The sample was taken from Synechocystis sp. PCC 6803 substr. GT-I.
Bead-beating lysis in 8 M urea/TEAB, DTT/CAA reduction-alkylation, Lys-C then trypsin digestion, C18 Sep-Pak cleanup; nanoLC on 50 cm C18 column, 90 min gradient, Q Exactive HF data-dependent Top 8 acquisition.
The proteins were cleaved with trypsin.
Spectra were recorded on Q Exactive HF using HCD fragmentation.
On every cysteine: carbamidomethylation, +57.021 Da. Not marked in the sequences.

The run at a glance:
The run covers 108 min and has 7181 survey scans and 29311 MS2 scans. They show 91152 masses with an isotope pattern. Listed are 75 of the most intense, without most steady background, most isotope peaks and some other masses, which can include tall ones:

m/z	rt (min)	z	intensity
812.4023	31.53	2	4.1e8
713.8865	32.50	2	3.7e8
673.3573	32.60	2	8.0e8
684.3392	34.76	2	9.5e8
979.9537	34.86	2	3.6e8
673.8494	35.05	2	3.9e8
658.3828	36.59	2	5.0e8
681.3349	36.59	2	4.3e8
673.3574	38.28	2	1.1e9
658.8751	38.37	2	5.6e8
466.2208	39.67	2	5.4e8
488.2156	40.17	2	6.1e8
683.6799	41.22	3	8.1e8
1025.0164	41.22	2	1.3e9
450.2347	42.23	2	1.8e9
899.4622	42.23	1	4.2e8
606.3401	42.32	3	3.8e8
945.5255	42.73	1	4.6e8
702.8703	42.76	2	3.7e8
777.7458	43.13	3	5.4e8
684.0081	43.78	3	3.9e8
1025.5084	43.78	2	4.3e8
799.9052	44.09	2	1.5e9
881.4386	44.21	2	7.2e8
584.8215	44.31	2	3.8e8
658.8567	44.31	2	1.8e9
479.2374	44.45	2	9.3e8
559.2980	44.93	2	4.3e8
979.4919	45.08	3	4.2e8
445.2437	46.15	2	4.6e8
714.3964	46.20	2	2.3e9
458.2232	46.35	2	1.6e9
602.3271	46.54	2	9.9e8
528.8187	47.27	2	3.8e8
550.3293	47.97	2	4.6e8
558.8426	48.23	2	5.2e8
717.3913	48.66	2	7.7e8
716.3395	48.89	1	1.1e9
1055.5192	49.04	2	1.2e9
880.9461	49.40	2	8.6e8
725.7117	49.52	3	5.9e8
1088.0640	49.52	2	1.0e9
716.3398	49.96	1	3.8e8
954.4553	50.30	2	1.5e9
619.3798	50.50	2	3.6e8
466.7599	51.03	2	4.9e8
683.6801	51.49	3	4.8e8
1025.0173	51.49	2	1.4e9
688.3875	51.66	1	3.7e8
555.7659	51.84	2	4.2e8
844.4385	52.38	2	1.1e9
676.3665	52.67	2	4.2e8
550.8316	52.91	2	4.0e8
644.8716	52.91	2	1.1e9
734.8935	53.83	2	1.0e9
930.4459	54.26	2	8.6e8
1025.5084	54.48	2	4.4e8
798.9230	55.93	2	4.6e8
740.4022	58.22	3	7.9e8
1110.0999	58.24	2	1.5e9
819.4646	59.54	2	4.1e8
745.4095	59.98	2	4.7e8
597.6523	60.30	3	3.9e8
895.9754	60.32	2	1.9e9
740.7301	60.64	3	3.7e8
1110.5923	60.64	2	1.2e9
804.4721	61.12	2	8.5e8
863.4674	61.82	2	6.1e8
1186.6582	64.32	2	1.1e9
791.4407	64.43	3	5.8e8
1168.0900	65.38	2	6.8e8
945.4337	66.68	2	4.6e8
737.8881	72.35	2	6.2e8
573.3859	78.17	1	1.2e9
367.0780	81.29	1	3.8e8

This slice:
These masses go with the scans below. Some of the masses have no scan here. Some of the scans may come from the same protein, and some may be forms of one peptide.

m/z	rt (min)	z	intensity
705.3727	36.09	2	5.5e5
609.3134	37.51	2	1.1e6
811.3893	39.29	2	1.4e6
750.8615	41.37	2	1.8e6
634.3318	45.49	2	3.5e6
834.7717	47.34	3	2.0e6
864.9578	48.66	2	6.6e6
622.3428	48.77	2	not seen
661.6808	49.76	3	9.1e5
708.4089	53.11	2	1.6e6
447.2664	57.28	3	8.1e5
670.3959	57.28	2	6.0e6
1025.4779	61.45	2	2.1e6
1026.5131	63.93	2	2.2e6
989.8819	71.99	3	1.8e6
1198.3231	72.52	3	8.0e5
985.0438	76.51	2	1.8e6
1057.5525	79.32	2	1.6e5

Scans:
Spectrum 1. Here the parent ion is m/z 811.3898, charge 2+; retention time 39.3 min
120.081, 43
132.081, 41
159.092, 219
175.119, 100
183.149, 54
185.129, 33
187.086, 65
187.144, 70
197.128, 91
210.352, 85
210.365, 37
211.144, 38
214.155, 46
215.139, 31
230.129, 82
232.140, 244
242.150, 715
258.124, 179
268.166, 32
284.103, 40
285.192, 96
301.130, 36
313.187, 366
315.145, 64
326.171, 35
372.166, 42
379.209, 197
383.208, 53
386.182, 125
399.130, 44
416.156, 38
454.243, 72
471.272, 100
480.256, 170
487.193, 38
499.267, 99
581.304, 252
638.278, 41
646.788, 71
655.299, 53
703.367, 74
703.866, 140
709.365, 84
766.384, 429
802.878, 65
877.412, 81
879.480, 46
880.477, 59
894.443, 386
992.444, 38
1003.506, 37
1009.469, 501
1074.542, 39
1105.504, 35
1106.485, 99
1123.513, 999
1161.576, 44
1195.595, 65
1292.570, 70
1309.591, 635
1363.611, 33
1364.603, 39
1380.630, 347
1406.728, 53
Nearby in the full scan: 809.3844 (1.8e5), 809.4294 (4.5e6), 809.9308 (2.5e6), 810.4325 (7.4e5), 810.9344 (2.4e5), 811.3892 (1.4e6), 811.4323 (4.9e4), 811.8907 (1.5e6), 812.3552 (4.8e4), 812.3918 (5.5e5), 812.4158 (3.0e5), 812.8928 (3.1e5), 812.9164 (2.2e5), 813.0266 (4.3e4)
Sequences that fit:
1) GAIAWNDQGQTTFGR 99%
From: Slr0280 protein (slr0280, P74396)
Fragment matches:
  120.081 immonium F
  159.092 immonium W
  175.119 y1
  185.129 internal AI
  214.155 a3
  230.129 internal AW-CO
  232.140 y2
  242.150 b3
  258.124 internal AW
  285.192 a4
  301.130 internal WN
  313.187 b4
  372.166 internal AWN
  379.209 y3
  416.156 internal WND
  471.272 a5
  480.256 y4
  487.193 internal AWND
  499.267 b5
  581.304 y5
  646.788 y11-NH3++
  655.299 y11++
  709.365 y6
  766.384 y7
  802.878 precursor-NH3++
  877.412 y8-NH3
  894.443 y8
  992.444 y9-NH3
  1009.469 y9
  1105.504 y10-H2O
  1106.485 y10-NH3
  1123.513 y10
  1292.570 y11-NH3
  1309.591 y11
  1363.611 y12-NH3
  1364.603 y12-NH3 iso1
  1380.630 y12

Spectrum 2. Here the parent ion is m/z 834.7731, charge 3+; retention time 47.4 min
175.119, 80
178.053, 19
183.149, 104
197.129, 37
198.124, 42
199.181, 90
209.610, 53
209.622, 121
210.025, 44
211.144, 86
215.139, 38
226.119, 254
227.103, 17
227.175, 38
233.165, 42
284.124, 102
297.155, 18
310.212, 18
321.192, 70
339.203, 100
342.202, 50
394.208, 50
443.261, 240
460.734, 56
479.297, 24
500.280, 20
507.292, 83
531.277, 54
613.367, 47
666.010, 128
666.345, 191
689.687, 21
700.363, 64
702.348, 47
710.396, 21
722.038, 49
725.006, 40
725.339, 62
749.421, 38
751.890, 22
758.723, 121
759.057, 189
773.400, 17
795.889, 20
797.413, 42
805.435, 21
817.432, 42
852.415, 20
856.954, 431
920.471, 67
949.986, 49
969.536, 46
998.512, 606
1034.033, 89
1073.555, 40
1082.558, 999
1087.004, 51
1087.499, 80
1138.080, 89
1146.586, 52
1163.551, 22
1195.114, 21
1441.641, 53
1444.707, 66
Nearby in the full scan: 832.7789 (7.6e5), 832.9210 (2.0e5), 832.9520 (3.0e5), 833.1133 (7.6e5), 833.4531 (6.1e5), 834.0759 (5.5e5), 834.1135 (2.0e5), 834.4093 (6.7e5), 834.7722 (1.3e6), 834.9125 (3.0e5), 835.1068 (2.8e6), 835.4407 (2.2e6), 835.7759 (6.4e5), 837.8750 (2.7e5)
Sequences that fit:
1) LPQPAPGEPLVSPLADDRMETIR 99%
From: Slr0971 protein (slr0971, P72863)
Fragment matches:
  175.119 y1
  183.149 a2
  197.129 internal TI-H2O
  198.124 internal PQ-CO
  211.144 b2
  215.139 internal TI
  226.119 internal PQ
  227.103 internal EP
  284.124 internal PGE
  297.155 internal QPA
  310.212 internal PLV
  321.192 b3-H2O
  339.203 b3
  394.208 internal PQPA
  460.734 y7++
  479.297 a5
  500.280 y4-H2O
  507.292 b5
  702.348 y12++
  722.038 y20+++
  751.890 y13++
  805.435 y6
  856.954 y15++
  949.986 y17++
  998.512 y18++
  1034.033 y19++
  1073.555 y20-H2O++
  1082.558 y20++
  1138.080 y21-NH3++
  1146.586 y21++
  1195.114 y22++

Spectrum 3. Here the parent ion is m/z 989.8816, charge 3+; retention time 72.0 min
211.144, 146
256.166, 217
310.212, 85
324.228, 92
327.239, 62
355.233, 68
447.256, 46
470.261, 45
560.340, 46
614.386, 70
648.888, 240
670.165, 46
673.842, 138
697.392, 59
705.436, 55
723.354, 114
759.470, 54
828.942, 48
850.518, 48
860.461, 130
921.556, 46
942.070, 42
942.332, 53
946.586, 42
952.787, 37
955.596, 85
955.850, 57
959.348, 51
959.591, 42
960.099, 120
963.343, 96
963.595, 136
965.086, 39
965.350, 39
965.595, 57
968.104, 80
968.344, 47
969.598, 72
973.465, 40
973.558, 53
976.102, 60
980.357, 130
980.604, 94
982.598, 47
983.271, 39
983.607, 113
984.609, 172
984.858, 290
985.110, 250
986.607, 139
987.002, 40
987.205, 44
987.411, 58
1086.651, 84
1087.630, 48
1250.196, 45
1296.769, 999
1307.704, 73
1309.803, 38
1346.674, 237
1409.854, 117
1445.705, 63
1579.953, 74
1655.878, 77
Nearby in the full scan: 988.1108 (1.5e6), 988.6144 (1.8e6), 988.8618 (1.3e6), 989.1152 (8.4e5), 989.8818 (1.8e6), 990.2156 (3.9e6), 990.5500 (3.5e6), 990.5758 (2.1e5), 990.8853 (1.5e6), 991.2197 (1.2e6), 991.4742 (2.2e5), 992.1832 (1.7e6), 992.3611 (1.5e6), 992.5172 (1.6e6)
Sequences that fit:
1) IAAVDGQGNFLSSQGLIPILIYHLATQK 99%
From: Slr1334 protein (slr1334, P74027)
Fragment matches:
  256.166 b3
  324.228 internal LIP
  327.239 a4
  355.233 b4
  447.256 y4
  470.261 b5
  560.340 y5
  648.888 y11++
  697.392 y6
  705.436 y12++
  860.461 y7
  973.465 b10
  973.558 y8
  1296.769 y11
  1409.854 y12
  1445.705 b15
  1579.953 y14

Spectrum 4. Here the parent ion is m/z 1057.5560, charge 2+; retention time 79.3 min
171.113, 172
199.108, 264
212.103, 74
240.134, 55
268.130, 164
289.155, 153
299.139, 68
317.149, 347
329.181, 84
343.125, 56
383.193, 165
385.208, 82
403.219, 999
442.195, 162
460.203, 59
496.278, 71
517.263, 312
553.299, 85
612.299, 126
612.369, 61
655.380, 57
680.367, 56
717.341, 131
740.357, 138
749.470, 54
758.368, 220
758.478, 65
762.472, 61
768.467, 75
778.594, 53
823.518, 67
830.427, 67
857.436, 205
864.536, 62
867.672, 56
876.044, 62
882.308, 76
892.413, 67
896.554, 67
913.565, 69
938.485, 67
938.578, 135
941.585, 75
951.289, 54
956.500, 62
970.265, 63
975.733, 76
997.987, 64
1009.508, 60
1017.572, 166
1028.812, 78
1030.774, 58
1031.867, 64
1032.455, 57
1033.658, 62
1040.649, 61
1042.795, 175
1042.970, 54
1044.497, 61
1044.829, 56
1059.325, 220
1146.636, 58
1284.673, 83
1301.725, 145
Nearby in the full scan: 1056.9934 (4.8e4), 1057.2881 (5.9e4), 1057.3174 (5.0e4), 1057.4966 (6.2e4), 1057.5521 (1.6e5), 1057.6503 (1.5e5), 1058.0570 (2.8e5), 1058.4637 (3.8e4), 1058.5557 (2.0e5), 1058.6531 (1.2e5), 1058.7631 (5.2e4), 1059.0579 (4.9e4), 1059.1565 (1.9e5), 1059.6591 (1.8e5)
Sequences that fit:
1) ASN(deam)SVGLGAVVSQLLAENPTSV 85%
From: UDP-N-acetylmuramoyl-tripeptide--D-alanyl-D-alanine ligase (murF, P45450)
Fragment matches:
  329.181 internal SQL
  343.125 b4-H2O
  385.208 y4-H2O
  403.219 y4
  442.195 b5-H2O
  460.203 b5
  517.263 y5
  612.299 b7-H2O
  717.341 y7
  740.357 b9-H2O
  758.368 b9
  830.427 y8
  857.436 b10
  956.500 b11
  1284.673 b14

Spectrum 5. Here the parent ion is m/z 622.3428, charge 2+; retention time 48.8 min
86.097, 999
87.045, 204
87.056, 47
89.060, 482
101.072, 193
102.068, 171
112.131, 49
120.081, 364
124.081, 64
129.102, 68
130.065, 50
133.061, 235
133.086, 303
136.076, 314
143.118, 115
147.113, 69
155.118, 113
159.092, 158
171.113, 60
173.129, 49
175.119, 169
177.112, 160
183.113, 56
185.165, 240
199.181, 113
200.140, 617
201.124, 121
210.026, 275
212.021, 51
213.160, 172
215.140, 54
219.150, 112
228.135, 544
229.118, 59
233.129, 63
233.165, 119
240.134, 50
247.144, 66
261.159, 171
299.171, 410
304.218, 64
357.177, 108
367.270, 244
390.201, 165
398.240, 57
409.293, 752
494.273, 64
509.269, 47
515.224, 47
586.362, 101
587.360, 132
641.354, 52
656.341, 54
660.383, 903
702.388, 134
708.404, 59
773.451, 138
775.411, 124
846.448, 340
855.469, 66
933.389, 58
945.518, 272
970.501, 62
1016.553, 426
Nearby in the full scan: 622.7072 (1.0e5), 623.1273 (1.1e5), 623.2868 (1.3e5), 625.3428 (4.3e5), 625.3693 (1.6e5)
Sequences that fit:
1) NLAVADPFAVAR 99%
From: Sll0254 protein (sll0254, P73872)
Fragment matches:
  86.097 immonium L/I
  87.056 a1
  120.081 immonium F
  143.118 internal AV-CO
  171.113 internal AV
  175.119 y1
  200.140 a2
  228.135 b2
  299.171 b3
  357.177 internal AVAD
  398.240 b4
  660.383 y6
  775.411 y7
  846.448 y8
  945.518 y9
  1016.553 y10

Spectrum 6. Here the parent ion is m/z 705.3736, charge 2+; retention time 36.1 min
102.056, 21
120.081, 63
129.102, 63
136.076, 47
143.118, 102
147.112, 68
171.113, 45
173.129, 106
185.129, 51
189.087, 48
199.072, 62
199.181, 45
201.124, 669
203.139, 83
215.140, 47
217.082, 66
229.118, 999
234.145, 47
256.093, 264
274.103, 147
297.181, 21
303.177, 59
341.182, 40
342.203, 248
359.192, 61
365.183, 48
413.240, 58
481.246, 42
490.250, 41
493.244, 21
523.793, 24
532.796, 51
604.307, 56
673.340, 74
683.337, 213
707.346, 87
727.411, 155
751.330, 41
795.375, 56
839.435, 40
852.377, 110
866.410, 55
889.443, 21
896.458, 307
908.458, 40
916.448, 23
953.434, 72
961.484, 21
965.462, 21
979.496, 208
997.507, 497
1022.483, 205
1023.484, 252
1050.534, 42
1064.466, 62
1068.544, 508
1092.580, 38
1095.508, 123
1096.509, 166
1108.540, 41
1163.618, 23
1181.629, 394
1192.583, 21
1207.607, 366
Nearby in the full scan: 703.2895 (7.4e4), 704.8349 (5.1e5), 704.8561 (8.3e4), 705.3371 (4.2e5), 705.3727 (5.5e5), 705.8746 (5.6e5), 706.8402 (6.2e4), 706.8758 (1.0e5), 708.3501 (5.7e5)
Sequences that fit:
1) VELATGRPGTN(-nh3)AGLA 70%
From: Phycobilisome 7.8 kDa linker polypeptide, allophycocyanin-associated, core (apcC, Q01950), if the peptide is right
Fragment matches:
  102.056 immonium E
  143.118 internal GL-CO
  171.113 internal GL
  185.129 y2-H2O
  199.072 internal TN(-nh3)
  201.124 a2
  203.139 y2
  229.118 b2
  256.093 internal GTN(-nh3)
  342.203 b3
  413.240 b4
  490.250 y11-H2O++
  604.307 b13++
  683.337 y8
  727.411 b7
  839.435 y9
  896.458 y10
  979.496 y11-H2O
  997.507 y11
  1050.534 y12-H2O
  1068.544 y12
  1163.618 y13-H2O
  1181.629 y13
  1207.607 b13

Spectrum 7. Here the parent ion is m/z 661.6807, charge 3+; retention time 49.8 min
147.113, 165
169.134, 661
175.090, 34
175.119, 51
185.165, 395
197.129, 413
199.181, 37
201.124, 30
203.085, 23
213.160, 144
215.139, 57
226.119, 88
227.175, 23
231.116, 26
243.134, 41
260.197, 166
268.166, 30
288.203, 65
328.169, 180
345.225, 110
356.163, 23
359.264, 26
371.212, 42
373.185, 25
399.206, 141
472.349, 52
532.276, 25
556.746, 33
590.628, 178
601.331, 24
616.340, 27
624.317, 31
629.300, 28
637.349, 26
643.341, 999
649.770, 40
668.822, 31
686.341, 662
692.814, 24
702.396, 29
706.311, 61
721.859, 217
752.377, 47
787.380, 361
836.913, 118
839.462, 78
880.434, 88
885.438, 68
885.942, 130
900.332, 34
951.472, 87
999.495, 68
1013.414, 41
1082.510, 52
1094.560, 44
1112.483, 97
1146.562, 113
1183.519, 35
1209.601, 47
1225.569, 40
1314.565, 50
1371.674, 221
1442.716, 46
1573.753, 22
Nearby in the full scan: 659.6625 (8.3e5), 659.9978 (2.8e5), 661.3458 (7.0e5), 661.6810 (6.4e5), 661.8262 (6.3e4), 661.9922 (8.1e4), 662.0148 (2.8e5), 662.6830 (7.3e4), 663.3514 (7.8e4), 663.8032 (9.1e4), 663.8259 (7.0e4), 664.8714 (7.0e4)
Sequences that fit:
1) VLPVMAPQFCHDDLVIK as its M+1 isotope 99%
From: Slr0569 protein (slr0569, Q55395)
Fragment matches:
  147.113 y1
  169.134 internal PV-CO
  175.090 internal MA-CO
  185.165 a2
  197.129 internal PV
  203.085 internal MA
  213.160 b2
  226.119 internal PQ
  231.116 internal VM
  260.197 y2
  328.169 internal PVM
  359.264 y3
  373.185 internal PQF
  399.206 internal PVMA
  472.349 y4
  590.628 y15+++
  624.317 internal PVMAPQ
  629.300 y10-NH3++
  686.341 y11++
  721.859 y12++
  787.380 y13++
  836.913 y14++
  839.462 y7
  885.438 y15++
  885.942 y15++ iso1
  999.495 y8
  1146.562 y9
  1371.674 y11
  1442.716 y12
  1573.753 y13

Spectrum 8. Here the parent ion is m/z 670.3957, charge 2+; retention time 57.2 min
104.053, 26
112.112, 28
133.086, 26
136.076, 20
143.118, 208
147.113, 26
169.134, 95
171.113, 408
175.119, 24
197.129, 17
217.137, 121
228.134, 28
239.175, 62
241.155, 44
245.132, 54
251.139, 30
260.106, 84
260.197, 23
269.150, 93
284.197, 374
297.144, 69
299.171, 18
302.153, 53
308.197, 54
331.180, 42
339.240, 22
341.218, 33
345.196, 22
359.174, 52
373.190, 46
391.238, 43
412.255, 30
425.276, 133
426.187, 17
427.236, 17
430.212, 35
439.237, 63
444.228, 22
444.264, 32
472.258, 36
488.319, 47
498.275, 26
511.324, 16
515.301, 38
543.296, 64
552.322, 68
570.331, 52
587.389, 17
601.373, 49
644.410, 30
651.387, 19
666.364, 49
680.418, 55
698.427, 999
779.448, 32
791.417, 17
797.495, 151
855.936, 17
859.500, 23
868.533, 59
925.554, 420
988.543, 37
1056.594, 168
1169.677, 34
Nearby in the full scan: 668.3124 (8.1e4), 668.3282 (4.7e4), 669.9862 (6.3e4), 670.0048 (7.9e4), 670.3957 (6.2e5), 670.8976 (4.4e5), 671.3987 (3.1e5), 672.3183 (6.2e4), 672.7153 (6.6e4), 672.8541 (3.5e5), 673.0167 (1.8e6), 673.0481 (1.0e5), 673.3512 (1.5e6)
Sequences that fit:
1) AVLMGAVPPLMLK 99%
From: Non-heme chloroperoxidase (sll5080, Q6ZEQ0)
Fragment matches:
  104.053 immonium M
  143.118 a2
  147.113 y1
  169.134 internal VP-CO
  171.113 b2
  197.129 internal VP
  217.137 internal LM-CO
  228.134 internal GAV
  245.132 internal LM
  260.106 internal MGA
  260.197 y2
  284.197 b3
  302.153 internal LMG
  308.197 internal PPL
  359.174 internal MGAV
  373.190 internal LMGA
  391.238 y3
  439.237 internal PPLM
  444.264 a5
  472.258 b5
  515.301 a6
  543.296 b6
  552.322 internal PPLML
  601.373 y5
  698.427 y6
  797.495 y7
  868.533 y8
  925.554 y9
  1056.594 y10
  1169.677 y11

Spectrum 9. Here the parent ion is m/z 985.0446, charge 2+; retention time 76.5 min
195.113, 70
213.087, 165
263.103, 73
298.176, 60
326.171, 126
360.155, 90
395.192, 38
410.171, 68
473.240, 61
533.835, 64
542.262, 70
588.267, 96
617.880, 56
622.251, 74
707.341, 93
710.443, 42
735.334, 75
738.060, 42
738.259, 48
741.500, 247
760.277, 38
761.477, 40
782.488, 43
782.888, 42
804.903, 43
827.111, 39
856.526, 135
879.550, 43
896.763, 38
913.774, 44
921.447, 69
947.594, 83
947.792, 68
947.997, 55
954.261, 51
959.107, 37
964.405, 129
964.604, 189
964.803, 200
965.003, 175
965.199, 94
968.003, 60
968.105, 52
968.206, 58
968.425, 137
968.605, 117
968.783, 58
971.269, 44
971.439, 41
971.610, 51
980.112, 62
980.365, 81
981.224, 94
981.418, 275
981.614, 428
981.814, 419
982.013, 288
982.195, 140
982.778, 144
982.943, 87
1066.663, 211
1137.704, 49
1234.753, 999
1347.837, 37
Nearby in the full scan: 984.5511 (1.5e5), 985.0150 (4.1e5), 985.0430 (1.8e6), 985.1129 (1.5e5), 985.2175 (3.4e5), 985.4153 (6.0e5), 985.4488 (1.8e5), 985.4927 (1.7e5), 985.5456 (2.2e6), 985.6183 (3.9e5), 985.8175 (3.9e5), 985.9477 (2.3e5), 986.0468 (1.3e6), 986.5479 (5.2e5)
Sequences that fit:
1) FDFPDIPAPIN(deam)GLVAILR 90%
From: Phytoene dehydrogenase (pds, P29273)
Fragment matches:
  263.103 b2
  326.171 internal PDI
  360.155 internal DFP
  410.171 b3
  473.240 internal FPDI
  533.835 y10++
  617.880 y12++
  622.251 b5
  707.341 a6
  735.334 b6
  741.500 y7
  856.526 y8
  1066.663 y10
  1137.704 y11
  1234.753 y12
  1347.837 y13

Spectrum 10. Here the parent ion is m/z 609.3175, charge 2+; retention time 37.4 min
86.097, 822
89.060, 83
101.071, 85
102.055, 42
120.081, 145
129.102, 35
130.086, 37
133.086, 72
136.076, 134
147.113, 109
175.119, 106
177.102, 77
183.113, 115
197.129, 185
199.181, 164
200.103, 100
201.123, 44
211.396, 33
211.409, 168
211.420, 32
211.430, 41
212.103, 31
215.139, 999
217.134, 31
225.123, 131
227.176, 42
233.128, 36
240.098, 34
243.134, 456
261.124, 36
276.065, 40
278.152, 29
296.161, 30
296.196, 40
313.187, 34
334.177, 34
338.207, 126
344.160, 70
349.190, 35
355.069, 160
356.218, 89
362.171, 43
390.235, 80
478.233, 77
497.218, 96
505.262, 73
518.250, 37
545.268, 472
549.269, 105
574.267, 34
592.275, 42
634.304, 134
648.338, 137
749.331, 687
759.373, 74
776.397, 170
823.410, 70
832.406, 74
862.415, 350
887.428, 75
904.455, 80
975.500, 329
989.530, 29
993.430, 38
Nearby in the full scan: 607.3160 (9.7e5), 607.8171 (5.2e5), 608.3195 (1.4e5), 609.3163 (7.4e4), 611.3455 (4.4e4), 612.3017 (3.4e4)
Sequences that fit:
1) EILLN(deam)EDGSVK 99%
From: Phytoene dehydrogenase (pds, P29273)
Fragment matches:
  86.097 immonium L/I
  102.055 a1
  129.102 y1-H2O
  130.086 y1-NH3
  147.113 y1
  199.181 internal IL-CO
  215.139 a2
  225.123 b2-H2O
  227.176 internal IL
  243.134 b2
  338.207 b3-H2O
  356.218 b3
  390.235 y4
  505.262 y5
  634.304 y6
  749.331 y7
  862.415 y8
  975.500 y9

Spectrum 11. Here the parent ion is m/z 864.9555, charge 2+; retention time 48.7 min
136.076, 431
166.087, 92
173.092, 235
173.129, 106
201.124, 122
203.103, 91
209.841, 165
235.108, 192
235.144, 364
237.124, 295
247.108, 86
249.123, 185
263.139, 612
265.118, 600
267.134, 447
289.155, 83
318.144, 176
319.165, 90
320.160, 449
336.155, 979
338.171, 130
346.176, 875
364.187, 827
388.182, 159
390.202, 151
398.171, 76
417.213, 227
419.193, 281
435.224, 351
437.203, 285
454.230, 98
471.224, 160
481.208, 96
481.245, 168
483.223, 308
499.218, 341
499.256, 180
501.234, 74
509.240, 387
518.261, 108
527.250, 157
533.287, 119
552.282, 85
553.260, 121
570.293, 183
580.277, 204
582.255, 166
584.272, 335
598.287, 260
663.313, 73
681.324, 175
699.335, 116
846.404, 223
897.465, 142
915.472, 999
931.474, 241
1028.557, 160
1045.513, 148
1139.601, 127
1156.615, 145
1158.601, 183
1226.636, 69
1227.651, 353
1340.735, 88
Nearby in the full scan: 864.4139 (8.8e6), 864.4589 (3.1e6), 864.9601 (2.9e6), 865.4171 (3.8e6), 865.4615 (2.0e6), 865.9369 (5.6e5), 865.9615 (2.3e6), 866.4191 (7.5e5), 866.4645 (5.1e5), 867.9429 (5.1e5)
Sequences that fit:
1) TTGQIAQIPIGDAMVGR as its M+1 isotope 85%
From: ATP synthase subunit alpha (atpA, P27179)
Fragment matches:
  203.103 b2
  388.182 b4
  533.287 y5
  570.293 y11-NH3++
  897.465 y9-H2O
  915.472 y9
  1028.557 y10
  1156.615 y11
  1227.651 y12
  1340.735 y13

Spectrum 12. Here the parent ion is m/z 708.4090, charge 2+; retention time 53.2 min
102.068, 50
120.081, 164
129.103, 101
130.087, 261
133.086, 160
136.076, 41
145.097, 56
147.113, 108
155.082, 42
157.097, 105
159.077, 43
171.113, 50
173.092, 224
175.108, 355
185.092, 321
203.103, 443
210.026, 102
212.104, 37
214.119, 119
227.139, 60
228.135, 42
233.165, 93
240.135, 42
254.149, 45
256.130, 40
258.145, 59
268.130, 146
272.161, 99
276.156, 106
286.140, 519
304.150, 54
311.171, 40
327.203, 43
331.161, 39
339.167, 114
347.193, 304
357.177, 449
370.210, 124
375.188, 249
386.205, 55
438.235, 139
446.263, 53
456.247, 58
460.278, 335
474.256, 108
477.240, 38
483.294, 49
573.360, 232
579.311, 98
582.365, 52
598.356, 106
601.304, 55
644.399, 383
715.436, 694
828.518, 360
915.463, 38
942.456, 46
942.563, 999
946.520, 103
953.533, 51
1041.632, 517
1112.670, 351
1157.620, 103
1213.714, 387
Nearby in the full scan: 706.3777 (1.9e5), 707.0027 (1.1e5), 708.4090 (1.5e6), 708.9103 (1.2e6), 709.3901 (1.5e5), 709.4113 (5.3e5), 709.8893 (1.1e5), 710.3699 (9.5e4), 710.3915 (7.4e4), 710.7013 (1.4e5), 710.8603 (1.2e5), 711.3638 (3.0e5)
Sequences that fit:
1) TTTAVNLAAILAEK 99%
From: Slr0110 protein (slr0110, Q55886)
Fragment matches:
  129.103 y1-H2O
  130.087 y1-NH3
  145.097 internal TA-CO
  147.113 y1
  155.082 internal TA-H2O
  171.113 internal AV
  173.092 internal TA
  175.108 a2
  185.092 b2-H2O
  203.103 b2
  214.119 internal VN
  228.135 internal NL
  254.149 internal TAV-H2O
  258.145 y2-H2O
  272.161 internal TAV
  276.156 y2
  286.140 b3-H2O
  304.150 b3
  327.203 internal VNL
  347.193 y3
  357.177 b4-H2O
  370.210 internal NLAA
  375.188 b4
  386.205 internal TAVN
  446.263 a5
  456.247 b5-H2O
  460.278 y4
  474.256 b5
  573.360 y5
  598.356 y12-H2O++
  644.399 y6
  715.436 y7
  828.518 y8
  942.563 y9
  1041.632 y10
  1112.670 y11
  1213.714 y12

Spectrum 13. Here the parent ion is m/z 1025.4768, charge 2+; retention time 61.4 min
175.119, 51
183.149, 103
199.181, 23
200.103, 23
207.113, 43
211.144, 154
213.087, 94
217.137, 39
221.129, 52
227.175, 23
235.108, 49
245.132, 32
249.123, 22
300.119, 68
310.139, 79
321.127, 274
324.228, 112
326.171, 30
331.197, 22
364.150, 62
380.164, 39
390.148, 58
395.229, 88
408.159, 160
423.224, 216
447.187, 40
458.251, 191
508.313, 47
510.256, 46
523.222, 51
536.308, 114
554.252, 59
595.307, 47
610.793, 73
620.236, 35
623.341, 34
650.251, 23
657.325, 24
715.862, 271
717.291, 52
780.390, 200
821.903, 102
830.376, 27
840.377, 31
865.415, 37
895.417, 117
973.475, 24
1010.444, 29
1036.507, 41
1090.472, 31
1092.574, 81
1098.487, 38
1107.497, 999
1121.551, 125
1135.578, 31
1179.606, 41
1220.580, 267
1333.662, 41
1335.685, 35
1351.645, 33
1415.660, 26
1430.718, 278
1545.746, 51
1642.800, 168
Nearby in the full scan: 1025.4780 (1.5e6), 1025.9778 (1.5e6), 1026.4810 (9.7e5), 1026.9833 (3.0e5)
Sequences that fit:
1) (ac)-MFSPDPILPDDGQHPWR 99%
From: Slr1911 protein (slr1911, P73106)
Fragment matches:
  175.119 y1
  183.149 internal PI-CO
  199.181 internal IL-CO
  207.113 internal FS-CO
  211.144 internal PI
  213.087 internal PD
  227.175 internal IL
  235.108 internal FS
  300.119 internal SPD
  310.139 internal PDP
  321.127 b2
  324.228 internal PIL
  326.171 internal DPI
  380.164 a3
  390.148 b3-H2O
  408.159 b3
  423.224 internal PDPI
  447.187 internal FSPD
  458.251 y3
  536.308 internal PDPIL
  554.252 y9++
  595.307 y4
  610.793 y10++
  620.236 b5
  650.251 internal PDDGQH
  715.862 y12++
  717.291 b6
  780.390 y6
  821.903 y14++
  830.376 b7
  865.415 y15++
  895.417 y7
  1010.444 y8
  1090.472 y9-NH3
  1107.497 y9
  1220.580 y10
  1333.662 y11
  1430.718 y12
  1545.746 y13
  1642.800 y14

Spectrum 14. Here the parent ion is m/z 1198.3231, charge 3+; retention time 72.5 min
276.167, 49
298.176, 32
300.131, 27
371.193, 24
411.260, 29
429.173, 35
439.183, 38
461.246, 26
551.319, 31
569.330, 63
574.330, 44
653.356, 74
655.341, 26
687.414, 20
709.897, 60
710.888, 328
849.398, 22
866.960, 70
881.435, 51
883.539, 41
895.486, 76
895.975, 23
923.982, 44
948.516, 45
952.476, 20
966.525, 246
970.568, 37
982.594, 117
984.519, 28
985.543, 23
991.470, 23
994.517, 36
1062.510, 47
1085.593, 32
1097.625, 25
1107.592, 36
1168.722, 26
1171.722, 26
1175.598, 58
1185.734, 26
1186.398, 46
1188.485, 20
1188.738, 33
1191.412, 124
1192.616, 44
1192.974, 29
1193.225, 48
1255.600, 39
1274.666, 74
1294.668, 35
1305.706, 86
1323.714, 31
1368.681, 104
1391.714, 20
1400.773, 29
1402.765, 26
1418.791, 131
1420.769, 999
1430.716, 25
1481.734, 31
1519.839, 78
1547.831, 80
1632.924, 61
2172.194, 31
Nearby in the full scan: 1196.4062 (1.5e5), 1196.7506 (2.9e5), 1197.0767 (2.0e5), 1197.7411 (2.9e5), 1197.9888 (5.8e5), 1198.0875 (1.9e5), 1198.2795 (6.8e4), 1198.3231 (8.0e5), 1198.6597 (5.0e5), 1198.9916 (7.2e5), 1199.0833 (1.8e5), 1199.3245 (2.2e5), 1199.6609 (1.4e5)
Sequences that fit:
1) TPVIGTPTGAAPELIEQGGGILVPPEDPAEIAAAIVK as its M+1 isotope 90%
From: Sll5048 protein (sll5048, Q6ZET2)
Fragment matches:
  298.176 b3
  300.131 internal QGGG
  371.193 internal IEQ
  411.260 b4
  439.183 internal PPED
  551.319 b6-H2O
  569.330 b6
  653.356 y13-H2O++
  710.888 y14++
  895.486 b10
  948.516 b11-H2O
  966.525 b11
  982.594 y10
  1097.625 y11
  1192.616 b13
  1305.706 b14
  1323.714 y13
  1400.773 b15-H2O
  1402.765 y14-H2O
  1418.791 b15
  1420.769 y14
  1519.839 y15
  1547.831 b16
  1632.924 y16
  2172.194 b23

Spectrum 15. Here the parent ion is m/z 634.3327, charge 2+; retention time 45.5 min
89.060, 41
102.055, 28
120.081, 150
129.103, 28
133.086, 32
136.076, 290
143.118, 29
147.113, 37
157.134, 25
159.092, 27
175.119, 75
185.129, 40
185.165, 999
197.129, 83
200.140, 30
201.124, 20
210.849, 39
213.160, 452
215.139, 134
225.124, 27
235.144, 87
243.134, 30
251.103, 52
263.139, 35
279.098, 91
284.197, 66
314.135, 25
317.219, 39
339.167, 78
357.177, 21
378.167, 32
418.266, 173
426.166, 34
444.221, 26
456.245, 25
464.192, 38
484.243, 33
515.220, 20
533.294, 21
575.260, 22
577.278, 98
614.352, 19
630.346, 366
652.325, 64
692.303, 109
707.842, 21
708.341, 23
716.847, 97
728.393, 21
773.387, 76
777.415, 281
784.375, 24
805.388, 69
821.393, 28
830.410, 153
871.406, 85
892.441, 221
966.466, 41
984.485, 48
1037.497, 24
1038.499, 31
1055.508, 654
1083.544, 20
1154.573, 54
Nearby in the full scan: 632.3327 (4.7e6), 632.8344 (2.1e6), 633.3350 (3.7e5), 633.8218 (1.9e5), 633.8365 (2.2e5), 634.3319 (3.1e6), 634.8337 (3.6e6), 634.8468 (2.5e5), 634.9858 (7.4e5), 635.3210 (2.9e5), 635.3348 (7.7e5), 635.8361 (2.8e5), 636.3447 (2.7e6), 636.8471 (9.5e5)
Sequences that fit:
1) IVYDFPDTGLK 99%
From: Slr1407 protein (slr1407, P73593)
Fragment matches:
  120.081 immonium F
  129.103 y1-H2O
  136.076 immonium Y
  147.113 y1
  185.165 a2
  213.160 b2
  235.144 internal VY-CO
  251.103 internal YD-CO
  263.139 internal VY
  279.098 internal YD
  314.135 internal PDT
  317.219 y3
  378.167 internal VYD
  418.266 y4
  426.166 internal YDF
  484.243 internal PDTGL
  533.294 y5
  630.346 y6
  777.415 y7
  892.441 y8
  1037.497 y9-H2O
  1038.499 y9-H2O iso1
  1055.508 y9
  1154.573 y10

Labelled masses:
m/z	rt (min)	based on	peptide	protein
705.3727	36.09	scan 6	VELATGRPGTN(-nh3)AGLA (uncertain)	apcC, if the peptide is right
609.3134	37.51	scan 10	EILLN(deam)EDGSVK	pds
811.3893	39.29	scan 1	GAIAWNDQGQTTFGR	Slr0280 protein (P74396)
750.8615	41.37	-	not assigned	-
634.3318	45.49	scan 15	IVYDFPDTGLK	Slr1407 protein (P73593)
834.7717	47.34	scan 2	LPQPAPGEPLVSPLADDRMETIR	Slr0971 protein (P72863)
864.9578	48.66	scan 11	TTGQIAQIPIGDAMVGR as its M+1 isotope	atpA
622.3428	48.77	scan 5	NLAVADPFAVAR	Sll0254 protein (P73872)
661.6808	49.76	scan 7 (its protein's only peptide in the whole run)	VLPVMAPQFCHDDLVIK as its M+1 isotope	Slr0569 protein (Q55395) (rests on one peptide)
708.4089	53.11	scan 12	TTTAVNLAAILAEK	Slr0110 protein (Q55886)
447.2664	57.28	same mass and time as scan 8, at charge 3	AVLMGAVPPLMLK	Non-heme chloroperoxidase (Q6ZEQ0)
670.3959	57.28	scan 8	AVLMGAVPPLMLK	Non-heme chloroperoxidase (Q6ZEQ0)
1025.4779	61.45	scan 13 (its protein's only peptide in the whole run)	(ac)-MFSPDPILPDDGQHPWR	Slr1911 protein (P73106) (rests on one peptide)
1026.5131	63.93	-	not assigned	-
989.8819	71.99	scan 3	IAAVDGQGNFLSSQGLIPILIYHLATQK	Slr1334 protein (P74027)
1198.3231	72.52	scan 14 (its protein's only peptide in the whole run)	TPVIGTPTGAAPELIEQGGGILVPPEDPAEIAAAIVK as its M+1 isotope	Sll5048 protein (Q6ZET2) (rests on one peptide)
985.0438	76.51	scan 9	FDFPDIPAPIN(deam)GLVAILR	pds
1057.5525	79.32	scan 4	ASN(deam)SVGLGAVVSQLLAENPTSV	murF

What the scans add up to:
- Scans 9 and 10: 2 peptides of Phytoene dehydrogenase (pds, P29273). These scans cover residues 98-115 and 239-249 of its 472 residues.